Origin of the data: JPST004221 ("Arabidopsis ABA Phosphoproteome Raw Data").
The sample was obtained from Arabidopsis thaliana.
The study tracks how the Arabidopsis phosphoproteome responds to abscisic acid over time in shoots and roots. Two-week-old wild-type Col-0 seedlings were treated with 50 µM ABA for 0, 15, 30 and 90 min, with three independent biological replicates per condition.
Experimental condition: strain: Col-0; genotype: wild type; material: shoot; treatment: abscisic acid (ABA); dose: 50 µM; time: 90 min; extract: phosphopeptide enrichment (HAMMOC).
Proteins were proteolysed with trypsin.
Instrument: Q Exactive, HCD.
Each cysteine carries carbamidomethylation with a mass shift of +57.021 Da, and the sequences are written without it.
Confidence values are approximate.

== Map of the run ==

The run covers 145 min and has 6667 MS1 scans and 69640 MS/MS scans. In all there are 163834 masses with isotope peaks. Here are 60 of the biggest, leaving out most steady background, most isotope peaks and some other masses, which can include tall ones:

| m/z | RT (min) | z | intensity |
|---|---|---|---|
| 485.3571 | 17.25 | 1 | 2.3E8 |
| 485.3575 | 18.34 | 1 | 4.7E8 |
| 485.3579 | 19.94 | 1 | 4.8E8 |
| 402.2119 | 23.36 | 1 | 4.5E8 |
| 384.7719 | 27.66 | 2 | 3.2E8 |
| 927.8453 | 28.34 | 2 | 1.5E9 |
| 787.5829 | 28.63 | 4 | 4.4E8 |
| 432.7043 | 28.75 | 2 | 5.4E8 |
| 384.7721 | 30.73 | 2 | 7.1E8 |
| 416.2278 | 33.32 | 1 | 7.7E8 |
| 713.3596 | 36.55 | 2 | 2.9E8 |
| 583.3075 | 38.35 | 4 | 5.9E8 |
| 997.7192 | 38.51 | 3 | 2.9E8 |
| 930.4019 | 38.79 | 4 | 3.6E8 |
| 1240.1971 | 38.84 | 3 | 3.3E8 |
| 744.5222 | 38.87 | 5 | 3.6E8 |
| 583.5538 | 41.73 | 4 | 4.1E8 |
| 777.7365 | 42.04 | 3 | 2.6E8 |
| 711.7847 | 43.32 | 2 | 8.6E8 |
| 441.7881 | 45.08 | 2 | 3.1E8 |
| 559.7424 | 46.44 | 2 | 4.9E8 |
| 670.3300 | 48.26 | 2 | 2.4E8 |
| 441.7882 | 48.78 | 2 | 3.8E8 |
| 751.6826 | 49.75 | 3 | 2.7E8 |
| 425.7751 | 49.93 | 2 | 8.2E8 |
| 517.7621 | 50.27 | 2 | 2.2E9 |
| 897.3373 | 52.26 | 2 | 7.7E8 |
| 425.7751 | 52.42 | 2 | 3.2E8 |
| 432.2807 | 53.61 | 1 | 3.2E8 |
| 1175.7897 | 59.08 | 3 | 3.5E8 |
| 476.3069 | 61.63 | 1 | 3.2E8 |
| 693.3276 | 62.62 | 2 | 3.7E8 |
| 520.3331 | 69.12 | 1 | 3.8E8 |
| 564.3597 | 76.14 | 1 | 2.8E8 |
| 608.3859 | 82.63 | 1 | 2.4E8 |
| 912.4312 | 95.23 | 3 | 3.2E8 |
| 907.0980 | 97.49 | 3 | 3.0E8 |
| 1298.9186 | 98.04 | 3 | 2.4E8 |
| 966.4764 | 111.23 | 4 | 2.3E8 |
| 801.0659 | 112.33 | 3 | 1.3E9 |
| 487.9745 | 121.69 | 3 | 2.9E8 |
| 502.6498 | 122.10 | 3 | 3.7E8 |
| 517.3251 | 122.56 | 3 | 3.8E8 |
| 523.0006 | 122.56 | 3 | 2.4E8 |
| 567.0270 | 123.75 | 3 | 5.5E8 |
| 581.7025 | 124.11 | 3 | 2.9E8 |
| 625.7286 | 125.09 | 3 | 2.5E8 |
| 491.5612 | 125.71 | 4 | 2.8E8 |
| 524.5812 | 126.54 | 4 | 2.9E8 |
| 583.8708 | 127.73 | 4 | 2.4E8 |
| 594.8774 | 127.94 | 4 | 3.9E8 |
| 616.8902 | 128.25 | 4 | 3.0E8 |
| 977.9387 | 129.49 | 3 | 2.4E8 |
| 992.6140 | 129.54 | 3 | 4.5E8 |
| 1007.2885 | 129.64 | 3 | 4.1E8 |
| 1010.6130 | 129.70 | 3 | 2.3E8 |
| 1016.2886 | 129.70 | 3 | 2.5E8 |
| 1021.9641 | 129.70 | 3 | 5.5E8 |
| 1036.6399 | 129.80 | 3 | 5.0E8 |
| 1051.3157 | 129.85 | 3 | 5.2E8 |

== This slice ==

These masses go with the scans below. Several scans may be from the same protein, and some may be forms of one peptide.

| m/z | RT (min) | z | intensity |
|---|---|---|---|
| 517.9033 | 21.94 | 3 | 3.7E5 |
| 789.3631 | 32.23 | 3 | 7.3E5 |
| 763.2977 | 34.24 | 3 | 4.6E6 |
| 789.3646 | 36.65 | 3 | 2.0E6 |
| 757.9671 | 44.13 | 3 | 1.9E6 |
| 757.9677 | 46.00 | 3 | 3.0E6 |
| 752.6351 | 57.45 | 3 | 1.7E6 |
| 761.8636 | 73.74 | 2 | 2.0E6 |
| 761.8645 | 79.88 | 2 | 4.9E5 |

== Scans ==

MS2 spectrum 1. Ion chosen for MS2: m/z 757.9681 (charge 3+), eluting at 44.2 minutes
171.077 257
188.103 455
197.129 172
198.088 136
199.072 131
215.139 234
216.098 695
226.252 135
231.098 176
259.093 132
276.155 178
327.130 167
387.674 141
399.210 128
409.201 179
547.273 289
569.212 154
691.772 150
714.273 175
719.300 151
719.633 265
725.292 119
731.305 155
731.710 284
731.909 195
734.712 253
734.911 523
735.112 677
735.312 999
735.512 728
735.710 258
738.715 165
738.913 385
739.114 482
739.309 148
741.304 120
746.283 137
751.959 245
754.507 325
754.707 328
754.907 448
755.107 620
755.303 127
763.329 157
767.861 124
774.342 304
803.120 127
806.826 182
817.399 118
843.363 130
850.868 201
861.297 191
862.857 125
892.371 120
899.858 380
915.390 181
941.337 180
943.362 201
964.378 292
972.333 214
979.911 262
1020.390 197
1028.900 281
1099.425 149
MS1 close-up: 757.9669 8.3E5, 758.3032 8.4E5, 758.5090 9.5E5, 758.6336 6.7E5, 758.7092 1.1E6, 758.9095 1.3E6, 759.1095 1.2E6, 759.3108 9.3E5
Likeliest peptide: NTEEGEMVNNNVS(ph)PMM(ox)HSR
How sure: 50%
Close rivals: NTEEGEMVNNNVS(ph)PM(ox)MHSR (confidence 45%)
Localization is not certain.
From: Cyclin-T1-5 (CYCT1-5, Q9FKE6)
Assigned peaks for the first candidate:
| m/z | ion |
|---|---|
| 399.210 | y3 |
| 774.342 | y6 |
| 387.674 | y6++ |
| 941.337 | y7 |
| 691.772 | y11++ |
| 741.304 | y12++ |
| 806.826 | y13++ |
| 899.858 | y15++ |
| 964.378 | y16++ |
| 1028.900 | y17++ |
| 216.098 | b2 |
| 843.363 | y7-H3PO4 |
| 569.212 | y9-NH3++ |
| 850.868 | y15-H3PO4++ |
| 915.390 | y16-H3PO4++ |
| 979.911 | y17-H3PO4++ |
| 1020.390 | y17-NH3++ |
| 198.088 | b2-H2O |
| 199.072 | b2-NH3 |
| 327.130 | b3-H2O |
| 188.103 | a2 |
| 751.959 | prec-H2O+++ |

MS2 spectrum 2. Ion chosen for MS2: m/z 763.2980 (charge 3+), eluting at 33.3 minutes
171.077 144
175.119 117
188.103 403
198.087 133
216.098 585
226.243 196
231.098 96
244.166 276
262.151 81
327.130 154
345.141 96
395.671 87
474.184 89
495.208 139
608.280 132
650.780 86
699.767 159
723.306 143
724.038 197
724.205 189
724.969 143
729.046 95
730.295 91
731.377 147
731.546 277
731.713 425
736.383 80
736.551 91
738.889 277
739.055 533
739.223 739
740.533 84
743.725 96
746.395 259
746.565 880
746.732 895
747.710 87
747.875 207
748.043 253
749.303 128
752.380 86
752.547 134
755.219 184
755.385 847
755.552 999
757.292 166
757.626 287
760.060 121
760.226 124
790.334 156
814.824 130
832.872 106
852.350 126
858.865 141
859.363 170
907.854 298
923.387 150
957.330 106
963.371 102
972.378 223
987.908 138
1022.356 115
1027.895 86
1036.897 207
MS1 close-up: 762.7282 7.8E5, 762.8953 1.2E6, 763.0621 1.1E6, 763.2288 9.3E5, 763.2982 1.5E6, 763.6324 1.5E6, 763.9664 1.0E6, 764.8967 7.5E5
Likeliest peptide: NTEEGEMVNNNVS(ph)PM(ox)M(ox)HSR
How sure: 99%
Close rivals: nothing close
From: Cyclin-T1-5 (CYCT1-5, Q9FKE6)
Assigned peaks:
| m/z | ion |
|---|---|
| 175.119 | y1 |
| 262.151 | y2 |
| 790.334 | y6 |
| 395.671 | y6++ |
| 957.330 | y7 |
| 699.767 | y11++ |
| 749.303 | y12++ |
| 814.824 | y13++ |
| 907.854 | y15++ |
| 972.378 | y16++ |
| 1036.897 | y17++ |
| 216.098 | b2 |
| 345.141 | b3 |
| 474.184 | b4 |
| 859.363 | y7-H3PO4 |
| 650.780 | y11-H3PO4++ |
| 858.865 | y15-H3PO4++ |
| 923.387 | y16-H3PO4++ |
| 963.371 | y16-H2O++ |
| 987.908 | y17-H3PO4++ |
| 1027.895 | y17-H2O++ |
| 198.087 | b2-H2O |
| 327.130 | b3-H2O |
| 188.103 | a2 |
| 757.292 | prec-H2O+++ |
| 757.626 | prec-NH3+++ |

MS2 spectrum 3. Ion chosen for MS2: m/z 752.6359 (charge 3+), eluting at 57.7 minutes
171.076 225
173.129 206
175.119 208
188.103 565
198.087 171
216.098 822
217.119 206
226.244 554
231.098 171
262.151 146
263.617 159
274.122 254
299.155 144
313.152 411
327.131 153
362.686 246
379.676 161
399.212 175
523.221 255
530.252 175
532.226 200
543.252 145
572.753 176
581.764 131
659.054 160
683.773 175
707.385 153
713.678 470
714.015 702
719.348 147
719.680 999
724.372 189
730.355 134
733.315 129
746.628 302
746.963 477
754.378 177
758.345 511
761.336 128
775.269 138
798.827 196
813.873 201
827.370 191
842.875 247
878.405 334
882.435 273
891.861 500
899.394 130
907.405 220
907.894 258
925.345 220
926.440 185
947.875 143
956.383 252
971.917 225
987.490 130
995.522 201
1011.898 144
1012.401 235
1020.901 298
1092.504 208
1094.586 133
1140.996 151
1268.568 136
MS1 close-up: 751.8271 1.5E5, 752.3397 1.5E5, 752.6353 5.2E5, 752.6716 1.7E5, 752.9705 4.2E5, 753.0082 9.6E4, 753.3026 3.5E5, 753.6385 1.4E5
Against scan 2, this peptide measures about 31.99 Da lighter. The peaks in common include that scan's b2, y1 and y2. Shifted by that mass, divided by the ion's charge: scan 2's y6 to 758.345, y6++ to 379.676, y7 to 925.345, y11++ to 683.773, y12++ to 733.315.
Likeliest peptide: NTEEGEMVNNNVS(ph)PMMHSR
How sure: 99%
Close rivals: nothing close
From: Cyclin-T1-5 (CYCT1-5, Q9FKE6)
Assigned peaks:
| m/z | ion |
|---|---|
| 175.119 | y1 |
| 262.151 | y2 |
| 399.212 | y3 |
| 530.252 | y4 |
| 758.345 | y6 |
| 379.676 | y6++ |
| 925.345 | y7 |
| 683.773 | y11++ |
| 733.315 | y12++ |
| 798.827 | y13++ |
| 891.861 | y15++ |
| 956.383 | y16++ |
| 1020.901 | y17++ |
| 216.098 | b2 |
| 827.370 | y7-H3PO4 |
| 926.440 | y8-H3PO4 |
| 1268.568 | y11-H3PO4 |
| 842.875 | y15-H3PO4++ |
| 947.875 | y16-NH3++ |
| 971.917 | y17-H3PO4++ |
| 1011.898 | y17-H2O++ |
| 198.087 | b2-H2O |
| 327.131 | b3-H2O |
| 188.103 | a2 |
| 746.628 | prec-H2O+++ |
| 746.963 | prec-NH3+++ |
| 231.098 | int(TE) |
| 1012.401 | y17-H2O++ 13C |

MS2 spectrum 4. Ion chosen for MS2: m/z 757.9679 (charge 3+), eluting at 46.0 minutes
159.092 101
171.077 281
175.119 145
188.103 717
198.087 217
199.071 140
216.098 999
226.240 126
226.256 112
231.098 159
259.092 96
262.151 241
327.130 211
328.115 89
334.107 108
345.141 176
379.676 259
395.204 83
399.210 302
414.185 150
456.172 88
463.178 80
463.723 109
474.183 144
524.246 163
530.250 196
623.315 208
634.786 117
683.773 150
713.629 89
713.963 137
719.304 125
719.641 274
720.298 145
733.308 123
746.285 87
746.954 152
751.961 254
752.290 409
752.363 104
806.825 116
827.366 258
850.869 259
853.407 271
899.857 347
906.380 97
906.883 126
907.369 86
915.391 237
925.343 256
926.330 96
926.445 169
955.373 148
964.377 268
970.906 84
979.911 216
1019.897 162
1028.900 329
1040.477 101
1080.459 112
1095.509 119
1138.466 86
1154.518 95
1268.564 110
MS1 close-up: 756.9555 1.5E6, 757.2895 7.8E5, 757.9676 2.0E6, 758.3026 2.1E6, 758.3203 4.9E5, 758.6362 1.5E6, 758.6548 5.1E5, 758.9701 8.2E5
Relative to scan 2, this peptide measures about 15.99 Da lighter. Shared peaks include scan 2's b2, b3, b4, y1 and y2. Moved by the same mass, divided by the ion's charge: that scan's y13++ to 806.825, y15++ to 899.857, y16++ to 964.377, y17++ to 1028.900.
Likeliest peptide: NTEEGEM(ox)VNNNVS(ph)PMMHSR
How sure: 99%
Close rivals: nothing close
From: Cyclin-T1-5 (CYCT1-5, Q9FKE6)
Assigned peaks:
| m/z | ion |
|---|---|
| 175.119 | y1 |
| 262.151 | y2 |
| 399.210 | y3 |
| 530.250 | y4 |
| 379.676 | y6++ |
| 925.343 | y7 |
| 463.178 | y7++ |
| 683.773 | y11++ |
| 733.308 | y12++ |
| 806.825 | y13++ |
| 899.857 | y15++ |
| 964.377 | y16++ |
| 1028.900 | y17++ |
| 216.098 | b2 |
| 345.141 | b3 |
| 474.183 | b4 |
| 827.366 | y7-H3PO4 |
| 414.185 | y7-H3PO4++ |
| 463.723 | y8-H3PO4++ |
| 1040.477 | y9-H3PO4 |
| 1154.518 | y10-H3PO4 |
| 1268.564 | y11-H3PO4 |
| 634.786 | y11-H3PO4++ |
| 850.869 | y15-H3PO4++ |
| 915.391 | y16-H3PO4++ |
| 955.373 | y16-H2O++ |
| 979.911 | y17-H3PO4++ |
| 1019.897 | y17-H2O++ |
| 198.087 | b2-H2O |
| 199.071 | b2-NH3 |
| 327.130 | b3-H2O |
| 328.115 | b3-NH3 |
| 456.172 | b4-H2O |
| 188.103 | a2 |
| 751.961 | prec-H2O+++ |
| 752.290 | prec-NH3+++ |
| 231.098 | int(TE) |
| 259.092 | int(EE) |
| 334.107 | int(GEM(ox)) |

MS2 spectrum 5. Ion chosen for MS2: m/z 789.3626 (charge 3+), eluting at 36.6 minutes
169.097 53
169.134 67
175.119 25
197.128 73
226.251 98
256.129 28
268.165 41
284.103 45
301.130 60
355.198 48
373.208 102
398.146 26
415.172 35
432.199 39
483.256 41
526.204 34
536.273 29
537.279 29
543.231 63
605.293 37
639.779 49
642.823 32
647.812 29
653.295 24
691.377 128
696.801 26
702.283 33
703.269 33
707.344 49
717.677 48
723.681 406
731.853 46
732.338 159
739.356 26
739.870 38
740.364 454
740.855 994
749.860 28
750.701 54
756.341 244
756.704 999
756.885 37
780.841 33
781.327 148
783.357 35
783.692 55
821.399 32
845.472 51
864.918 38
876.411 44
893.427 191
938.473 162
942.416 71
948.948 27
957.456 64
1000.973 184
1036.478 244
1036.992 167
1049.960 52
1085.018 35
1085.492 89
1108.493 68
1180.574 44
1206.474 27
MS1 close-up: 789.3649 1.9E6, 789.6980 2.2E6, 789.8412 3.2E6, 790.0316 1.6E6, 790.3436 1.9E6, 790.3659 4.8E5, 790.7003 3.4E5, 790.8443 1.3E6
Likeliest peptide: VPASQGSEVESSVGGGSAQRPGS(ph)R
How sure: 35%
Close rivals: VPASQGSEVESSVGGGS(ph)AQRPGSR (confidence 20%); VPASQGSEVESS(ph)VGGGSAQRPGSR (confidence 15%); VPASQGSEVES(ph)SVGGGSAQRPGSR (confidence 15%)
Localization is not certain.
From: Cyclin-T1-5 (CYCT1-5, Q9FKE6)
Assigned peaks for the first candidate:
| m/z | ion |
|---|---|
| 175.119 | y1 |
| 942.416 | y19++ |
| 1049.960 | y21++ |
| 756.341 | y23+++ |
| 197.128 | b2 |
| 268.165 | b3 |
| 355.198 | b4 |
| 483.256 | b5 |
| 639.779 | y13-NH3++ |
| 642.823 | y14-H3PO4++ |
| 707.344 | y15-H3PO4++ |
| 756.885 | y16-H3PO4++ |
| 821.399 | y17-H3PO4++ |
| 864.918 | y18-H3PO4++ |
| 893.427 | y19-H3PO4++ |
| 957.456 | y20-H3PO4++ |
| 1000.973 | y21-H3PO4++ |
| 1085.018 | y23-H3PO4++ |
| 169.134 | a2 |
| 756.704 | prec-H3PO4+++ |
| 783.357 | prec-H2O+++ |
| 783.692 | prec-NH3+++ |
| 169.097 | int(PA) |
| 256.129 | int(PAS) |

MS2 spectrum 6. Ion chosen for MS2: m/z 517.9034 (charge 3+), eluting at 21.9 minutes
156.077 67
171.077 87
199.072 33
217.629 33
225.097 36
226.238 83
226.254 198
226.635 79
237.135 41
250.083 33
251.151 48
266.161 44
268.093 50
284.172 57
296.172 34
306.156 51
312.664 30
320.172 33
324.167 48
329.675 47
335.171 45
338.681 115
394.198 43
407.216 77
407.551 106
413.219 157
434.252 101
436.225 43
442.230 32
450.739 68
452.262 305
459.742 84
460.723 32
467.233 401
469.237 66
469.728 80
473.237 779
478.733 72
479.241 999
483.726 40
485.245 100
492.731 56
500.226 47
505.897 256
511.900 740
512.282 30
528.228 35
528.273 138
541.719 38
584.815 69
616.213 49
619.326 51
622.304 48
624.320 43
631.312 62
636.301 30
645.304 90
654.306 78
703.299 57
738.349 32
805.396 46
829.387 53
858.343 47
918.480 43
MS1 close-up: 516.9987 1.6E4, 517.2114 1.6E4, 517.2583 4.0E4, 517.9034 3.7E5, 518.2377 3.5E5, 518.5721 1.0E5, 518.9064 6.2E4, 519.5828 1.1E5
Likeliest peptide: ESS(ph)LHLESHPAHK
How sure: 80%
Close rivals: ES(ph)SLHLESHPAHK (confidence 15%)
Localization is not certain.
From: Cyclin-T1-5 (CYCT1-5, Q9FKE6)
Assigned peaks for the first candidate:
| m/z | ion |
|---|---|
| 284.172 | y2 |
| 452.262 | y4 |
| 226.635 | y4++ |
| 338.681 | y6++ |
| 805.396 | y7 |
| 918.480 | y8 |
| 459.742 | y8++ |
| 528.273 | y9++ |
| 584.815 | y10++ |
| 703.299 | b12++ |
| 266.161 | y2-H2O |
| 434.252 | y4-H2O |
| 329.675 | y6-H2O++ |
| 394.198 | y7-H2O++ |
| 450.739 | y8-H2O++ |
| 619.326 | y11-H3PO4++ |
| 199.072 | b2-H2O |
| 616.213 | b5-H2O |
| 858.343 | b7-H2O |
| 541.719 | b9-H2O++ |
| 654.306 | b12-H3PO4++ |
| 485.245 | prec-H3PO4+++ |
| 511.900 | prec-H2O+++ |
| 306.156 | int(HPA) |

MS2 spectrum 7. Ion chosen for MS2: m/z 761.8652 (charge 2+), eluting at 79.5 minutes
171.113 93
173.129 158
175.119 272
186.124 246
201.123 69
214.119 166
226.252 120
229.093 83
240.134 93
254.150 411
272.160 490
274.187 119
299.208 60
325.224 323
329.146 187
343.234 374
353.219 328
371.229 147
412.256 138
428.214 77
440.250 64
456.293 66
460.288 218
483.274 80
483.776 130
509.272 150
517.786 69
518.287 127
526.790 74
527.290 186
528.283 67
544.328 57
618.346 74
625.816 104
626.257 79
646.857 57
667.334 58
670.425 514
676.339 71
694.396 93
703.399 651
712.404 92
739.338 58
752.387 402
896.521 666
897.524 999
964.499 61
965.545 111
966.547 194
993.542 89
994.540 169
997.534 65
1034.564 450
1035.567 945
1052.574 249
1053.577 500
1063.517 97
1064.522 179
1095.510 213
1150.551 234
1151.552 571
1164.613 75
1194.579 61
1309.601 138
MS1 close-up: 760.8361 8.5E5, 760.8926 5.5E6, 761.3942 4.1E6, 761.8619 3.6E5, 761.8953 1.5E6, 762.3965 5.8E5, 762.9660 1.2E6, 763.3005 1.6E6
Likeliest peptide: NVDVGDALISQS(ph)PK
How sure: 80%
Close rivals: NVDVGDALIS(ph)QSPK (confidence 10%)
Localization is not certain.
From: Cyclin-T1-5 (CYCT1-5, Q9FKE6)
Assigned peaks for the first candidate:
| m/z | ion |
|---|---|
| 626.257 | y5 |
| 739.338 | y6 |
| 1095.510 | y10 |
| 1194.579 | y11 |
| 1309.601 | y12 |
| 214.119 | b2 |
| 329.146 | b3 |
| 428.214 | b4 |
| 528.283 | y5-H3PO4 |
| 997.534 | y10-H3PO4 |
| 186.124 | a2 |

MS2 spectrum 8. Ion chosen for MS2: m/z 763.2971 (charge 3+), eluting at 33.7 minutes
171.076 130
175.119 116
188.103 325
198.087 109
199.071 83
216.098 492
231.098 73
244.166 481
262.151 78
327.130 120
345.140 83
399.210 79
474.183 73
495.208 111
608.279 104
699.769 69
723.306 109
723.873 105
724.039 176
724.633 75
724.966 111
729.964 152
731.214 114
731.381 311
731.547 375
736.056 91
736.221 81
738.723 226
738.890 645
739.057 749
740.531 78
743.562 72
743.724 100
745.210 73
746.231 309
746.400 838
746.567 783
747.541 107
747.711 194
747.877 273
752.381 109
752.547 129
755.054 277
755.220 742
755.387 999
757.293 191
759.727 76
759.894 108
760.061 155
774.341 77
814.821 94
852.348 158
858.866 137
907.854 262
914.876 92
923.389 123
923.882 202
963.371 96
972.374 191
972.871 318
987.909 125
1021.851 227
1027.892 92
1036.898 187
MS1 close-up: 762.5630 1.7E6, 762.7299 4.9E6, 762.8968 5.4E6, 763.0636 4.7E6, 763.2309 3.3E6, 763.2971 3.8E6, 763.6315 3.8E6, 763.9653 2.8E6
Likeliest peptide: NTEEGEM(ox)VNNNVS(ph)PM(ox)MHSR
How sure: 35%
Close rivals: NTEEGEM(ox)VNNNVS(ph)PMM(ox)HSR (confidence 35%); NTEEGEMVNNNVS(ph)PM(ox)M(ox)HSR (confidence 15%)
Localization is not certain.
From: Cyclin-T1-5 (CYCT1-5, Q9FKE6)
Assigned peaks for the first candidate:
| m/z | ion |
|---|---|
| 175.119 | y1 |
| 262.151 | y2 |
| 399.210 | y3 |
| 774.341 | y6 |
| 814.821 | y13++ |
| 907.854 | y15++ |
| 972.374 | y16++ |
| 1036.898 | y17++ |
| 216.098 | b2 |
| 345.140 | b3 |
| 474.183 | b4 |
| 858.866 | y15-H3PO4++ |
| 923.389 | y16-H3PO4++ |
| 963.371 | y16-H2O++ |
| 987.909 | y17-H3PO4++ |
| 1027.892 | y17-H2O++ |
| 198.087 | b2-H2O |
| 199.071 | b2-NH3 |
| 327.130 | b3-H2O |
| 188.103 | a2 |
| 757.293 | prec-H2O+++ |
| 972.871 | y16++ 13C |

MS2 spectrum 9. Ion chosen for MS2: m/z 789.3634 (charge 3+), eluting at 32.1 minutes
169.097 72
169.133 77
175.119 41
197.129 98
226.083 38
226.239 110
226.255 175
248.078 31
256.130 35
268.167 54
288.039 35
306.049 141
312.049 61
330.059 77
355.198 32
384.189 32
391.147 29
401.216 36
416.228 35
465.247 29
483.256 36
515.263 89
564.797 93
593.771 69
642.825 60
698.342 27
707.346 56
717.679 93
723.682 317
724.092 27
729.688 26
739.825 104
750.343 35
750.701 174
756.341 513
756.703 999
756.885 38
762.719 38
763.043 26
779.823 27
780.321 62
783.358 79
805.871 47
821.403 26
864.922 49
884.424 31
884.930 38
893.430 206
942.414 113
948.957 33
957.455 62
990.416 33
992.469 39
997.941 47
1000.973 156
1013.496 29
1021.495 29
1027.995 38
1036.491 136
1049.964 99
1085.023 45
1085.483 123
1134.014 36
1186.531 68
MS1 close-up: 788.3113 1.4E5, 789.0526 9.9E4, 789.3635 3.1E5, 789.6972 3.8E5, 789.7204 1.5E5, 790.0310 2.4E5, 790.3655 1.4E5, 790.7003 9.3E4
Likeliest peptide: VPASQGSEVESS(ph)VGGGSAQRPGSR
How sure: 55%
Close rivals: VPASQGSEVES(ph)SVGGGSAQRPGSR (confidence 40%)
Localization is not certain.
From: Cyclin-T1-5 (CYCT1-5, Q9FKE6)
Assigned peaks for the first candidate:
| m/z | ion |
|---|---|
| 175.119 | y1 |
| 416.228 | y4 |
| 515.263 | y11++ |
| 564.797 | y12++ |
| 805.871 | y16++ |
| 942.414 | y19++ |
| 1049.964 | y21++ |
| 1085.483 | y22++ |
| 1134.014 | y23++ |
| 756.341 | y23+++ |
| 197.129 | b2 |
| 268.167 | b3 |
| 355.198 | b4 |
| 483.256 | b5 |
| 642.825 | y14-H3PO4++ |
| 707.346 | y15-H3PO4++ |
| 756.885 | y16-H3PO4++ |
| 821.403 | y17-H3PO4++ |
| 864.922 | y18-H3PO4++ |
| 893.430 | y19-H3PO4++ |
| 957.455 | y20-H3PO4++ |
| 997.941 | y20-NH3++ |
| 1000.973 | y21-H3PO4++ |
| 1036.491 | y22-H3PO4++ |
| 1085.023 | y23-H3PO4++ |
| 465.247 | b5-H2O |
| 169.133 | a2 |
| 756.703 | prec-H3PO4+++ |
| 783.358 | prec-H2O+++ |
| 169.097 | int(PA) |
| 256.130 | int(PAS) |
| 384.189 | int(PASQ) |

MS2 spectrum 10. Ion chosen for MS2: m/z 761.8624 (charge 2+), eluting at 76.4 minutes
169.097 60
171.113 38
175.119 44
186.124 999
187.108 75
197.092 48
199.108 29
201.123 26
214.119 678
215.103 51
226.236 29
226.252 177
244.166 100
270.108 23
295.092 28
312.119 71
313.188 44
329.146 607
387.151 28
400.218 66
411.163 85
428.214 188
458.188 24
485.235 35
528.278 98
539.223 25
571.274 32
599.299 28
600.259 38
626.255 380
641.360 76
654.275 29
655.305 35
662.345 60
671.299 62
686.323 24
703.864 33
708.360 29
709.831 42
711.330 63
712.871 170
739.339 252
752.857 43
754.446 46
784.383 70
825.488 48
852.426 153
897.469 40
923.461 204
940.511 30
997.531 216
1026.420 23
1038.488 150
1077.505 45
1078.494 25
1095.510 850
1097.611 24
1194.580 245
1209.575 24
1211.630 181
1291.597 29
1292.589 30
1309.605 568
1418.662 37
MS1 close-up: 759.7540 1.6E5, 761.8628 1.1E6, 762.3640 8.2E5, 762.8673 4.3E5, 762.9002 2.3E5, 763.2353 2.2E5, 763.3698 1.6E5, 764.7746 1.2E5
Likeliest peptide: NVDVGDALISQS(ph)PK
How sure: 99%
Close rivals: nothing close
From: Cyclin-T1-5 (CYCT1-5, Q9FKE6)
Assigned peaks:
| m/z | ion |
|---|---|
| 244.166 | y2 |
| 411.163 | y3 |
| 539.223 | y4 |
| 626.255 | y5 |
| 739.339 | y6 |
| 852.426 | y7 |
| 923.461 | y8 |
| 1038.488 | y9 |
| 1095.510 | y10 |
| 1194.580 | y11 |
| 1309.605 | y12 |
| 655.305 | y12++ |
| 214.119 | b2 |
| 329.146 | b3 |
| 428.214 | b4 |
| 485.235 | b5 |
| 600.259 | b6 |
| 671.299 | b7 |
| 784.383 | b8 |
| 897.469 | b9 |
| 313.188 | y3-H3PO4 |
| 528.278 | y5-H3PO4 |
| 641.360 | y6-H3PO4 |
| 754.446 | y7-H3PO4 |
| 825.488 | y8-H3PO4 |
| 940.511 | y9-H3PO4 |
| 997.531 | y10-H3PO4 |
| 1077.505 | y10-H2O |
| 1211.630 | y12-H3PO4 |
| 1291.597 | y12-H2O |
| 1292.589 | y12-NH3 |
| 197.092 | b2-NH3 |
| 312.119 | b3-NH3 |
| 654.275 | b7-NH3 |
| 186.124 | a2 |
| 400.218 | a4 |
| 712.871 | prec-H3PO4++ |
| 752.857 | prec-H2O++ |
| 187.108 | int(VD-CO) |
| 201.123 | int(IS) |
| 215.103 | int(VD) |
| 387.151 | int(DVGD) |

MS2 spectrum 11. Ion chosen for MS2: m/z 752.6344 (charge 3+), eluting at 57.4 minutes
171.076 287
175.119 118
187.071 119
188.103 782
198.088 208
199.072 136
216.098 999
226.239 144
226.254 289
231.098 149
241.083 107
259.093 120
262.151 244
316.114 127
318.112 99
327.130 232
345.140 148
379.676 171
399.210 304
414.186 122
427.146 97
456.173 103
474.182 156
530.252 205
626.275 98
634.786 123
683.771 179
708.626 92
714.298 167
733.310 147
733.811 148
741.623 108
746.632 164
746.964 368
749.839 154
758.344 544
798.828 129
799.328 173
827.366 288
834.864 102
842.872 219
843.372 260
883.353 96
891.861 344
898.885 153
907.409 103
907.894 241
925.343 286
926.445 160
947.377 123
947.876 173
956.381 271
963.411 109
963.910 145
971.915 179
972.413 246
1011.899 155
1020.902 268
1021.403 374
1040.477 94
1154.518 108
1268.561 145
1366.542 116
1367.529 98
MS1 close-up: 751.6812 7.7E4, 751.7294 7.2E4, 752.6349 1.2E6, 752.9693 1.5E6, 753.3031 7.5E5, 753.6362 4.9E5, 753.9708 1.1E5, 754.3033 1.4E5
Same precursor as scan 3 and at about the same time. The peaks in common include scan 3's y6++, y7, y11++, y12++, y13++, y15++, y16++ and y17++.
Likeliest peptide: NTEEGEMVNNNVS(ph)PMMHSR
How sure: 99%
Close rivals: nothing close
From: Cyclin-T1-5 (CYCT1-5, Q9FKE6)
Assigned peaks:
| m/z | ion |
|---|---|
| 175.119 | y1 |
| 262.151 | y2 |
| 399.210 | y3 |
| 530.252 | y4 |
| 758.344 | y6 |
| 379.676 | y6++ |
| 925.343 | y7 |
| 1366.542 | y11 |
| 683.771 | y11++ |
| 733.310 | y12++ |
| 798.828 | y13++ |
| 891.861 | y15++ |
| 956.381 | y16++ |
| 1020.902 | y17++ |
| 216.098 | b2 |
| 345.140 | b3 |
| 474.182 | b4 |
| 827.366 | y7-H3PO4 |
| 414.186 | y7-H3PO4++ |
| 1040.477 | y9-H3PO4 |
| 1154.518 | y10-H3PO4 |
| 1268.561 | y11-H3PO4 |
| 634.786 | y11-H3PO4++ |
| 749.839 | y13-H3PO4++ |
| 842.872 | y15-H3PO4++ |
| 883.353 | y15-NH3++ |
| 947.377 | y16-H2O++ |
| 947.876 | y16-NH3++ |
| 971.915 | y17-H3PO4++ |
| 1011.899 | y17-H2O++ |
| 198.088 | b2-H2O |
| 199.072 | b2-NH3 |
| 327.130 | b3-H2O |
| 456.173 | b4-H2O |
| 188.103 | a2 |
| 746.632 | prec-H2O+++ |
| 746.964 | prec-NH3+++ |
| 187.071 | int(EG) |
| 231.098 | int(TE) |
| 241.083 | int(EE-H2O) |
| 259.093 | int(EE) |
| 316.114 | int(EEG) |
| 318.112 | int(GEM) |
| 733.811 | y12++ 13C |
| 799.328 | y13++ 13C |
| 843.372 | y15-H3PO4++ 13C |
| 972.413 | y17-H3PO4++ 13C |
| 1021.403 | y17++ 13C |

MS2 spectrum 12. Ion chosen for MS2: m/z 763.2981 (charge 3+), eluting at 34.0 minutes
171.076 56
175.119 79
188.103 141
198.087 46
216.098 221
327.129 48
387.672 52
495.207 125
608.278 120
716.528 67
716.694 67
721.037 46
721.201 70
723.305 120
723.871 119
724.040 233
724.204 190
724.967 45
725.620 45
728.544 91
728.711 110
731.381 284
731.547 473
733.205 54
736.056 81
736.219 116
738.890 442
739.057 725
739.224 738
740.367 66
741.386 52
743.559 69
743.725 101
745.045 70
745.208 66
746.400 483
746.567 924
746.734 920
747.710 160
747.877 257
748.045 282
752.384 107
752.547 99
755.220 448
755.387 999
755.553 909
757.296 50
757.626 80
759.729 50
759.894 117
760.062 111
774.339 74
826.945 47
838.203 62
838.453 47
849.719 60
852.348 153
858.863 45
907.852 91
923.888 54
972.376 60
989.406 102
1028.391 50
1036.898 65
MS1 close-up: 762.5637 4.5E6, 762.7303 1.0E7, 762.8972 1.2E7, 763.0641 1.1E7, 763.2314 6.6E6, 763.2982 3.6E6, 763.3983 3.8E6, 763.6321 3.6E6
Likeliest peptide: NTEEGEM(ox)VNNNVS(ph)PMM(ox)HSR
How sure: 50%
Close rivals: NTEEGEM(ox)VNNNVS(ph)PM(ox)MHSR (confidence 40%)
Localization is not certain.
From: Cyclin-T1-5 (CYCT1-5, Q9FKE6)
Assigned peaks for the first candidate:
| m/z | ion |
|---|---|
| 175.119 | y1 |
| 774.339 | y6 |
| 387.672 | y6++ |
| 907.852 | y15++ |
| 972.376 | y16++ |
| 1036.898 | y17++ |
| 216.098 | b2 |
| 858.863 | y15-H3PO4++ |
| 1028.391 | y17-NH3++ |
| 198.087 | b2-H2O |
| 327.129 | b3-H2O |
| 188.103 | a2 |
| 757.296 | prec-H2O+++ |
| 757.626 | prec-NH3+++ |

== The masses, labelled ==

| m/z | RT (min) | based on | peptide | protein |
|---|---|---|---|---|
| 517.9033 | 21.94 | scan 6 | ESS(ph)LHLESHPAHK (site uncertain) | CYCT1-5 |
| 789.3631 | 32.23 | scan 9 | VPASQGSEVESS(ph)VGGGSAQRPGSR (site uncertain) | CYCT1-5 |
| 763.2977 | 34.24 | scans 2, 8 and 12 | NTEEGEMVNNNVS(ph)PM(ox)M(ox)HSR | CYCT1-5 |
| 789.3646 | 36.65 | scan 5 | VPASQGSEVESSVGGGSAQRPGS(ph)R (site uncertain) | CYCT1-5 |
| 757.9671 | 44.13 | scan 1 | NTEEGEMVNNNVS(ph)PMM(ox)HSR (site uncertain) | CYCT1-5 |
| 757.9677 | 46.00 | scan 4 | NTEEGEM(ox)VNNNVS(ph)PMMHSR | CYCT1-5 |
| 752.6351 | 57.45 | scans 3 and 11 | NTEEGEMVNNNVS(ph)PMMHSR | CYCT1-5 |
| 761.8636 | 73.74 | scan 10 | NVDVGDALISQS(ph)PK | CYCT1-5 |
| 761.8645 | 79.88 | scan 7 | NVDVGDALISQS(ph)PK (site uncertain) | CYCT1-5 |

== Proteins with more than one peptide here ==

- Scans 1, 2, 3, 4, 5, 6, 7, 8, 9, 10, 11 and 12: 4 peptides of Cyclin-T1-5 (CYCT1-5, Q9FKE6). These scans cover residues 272-295, 360-372, 412-425 and 510-528 of its 579 residues.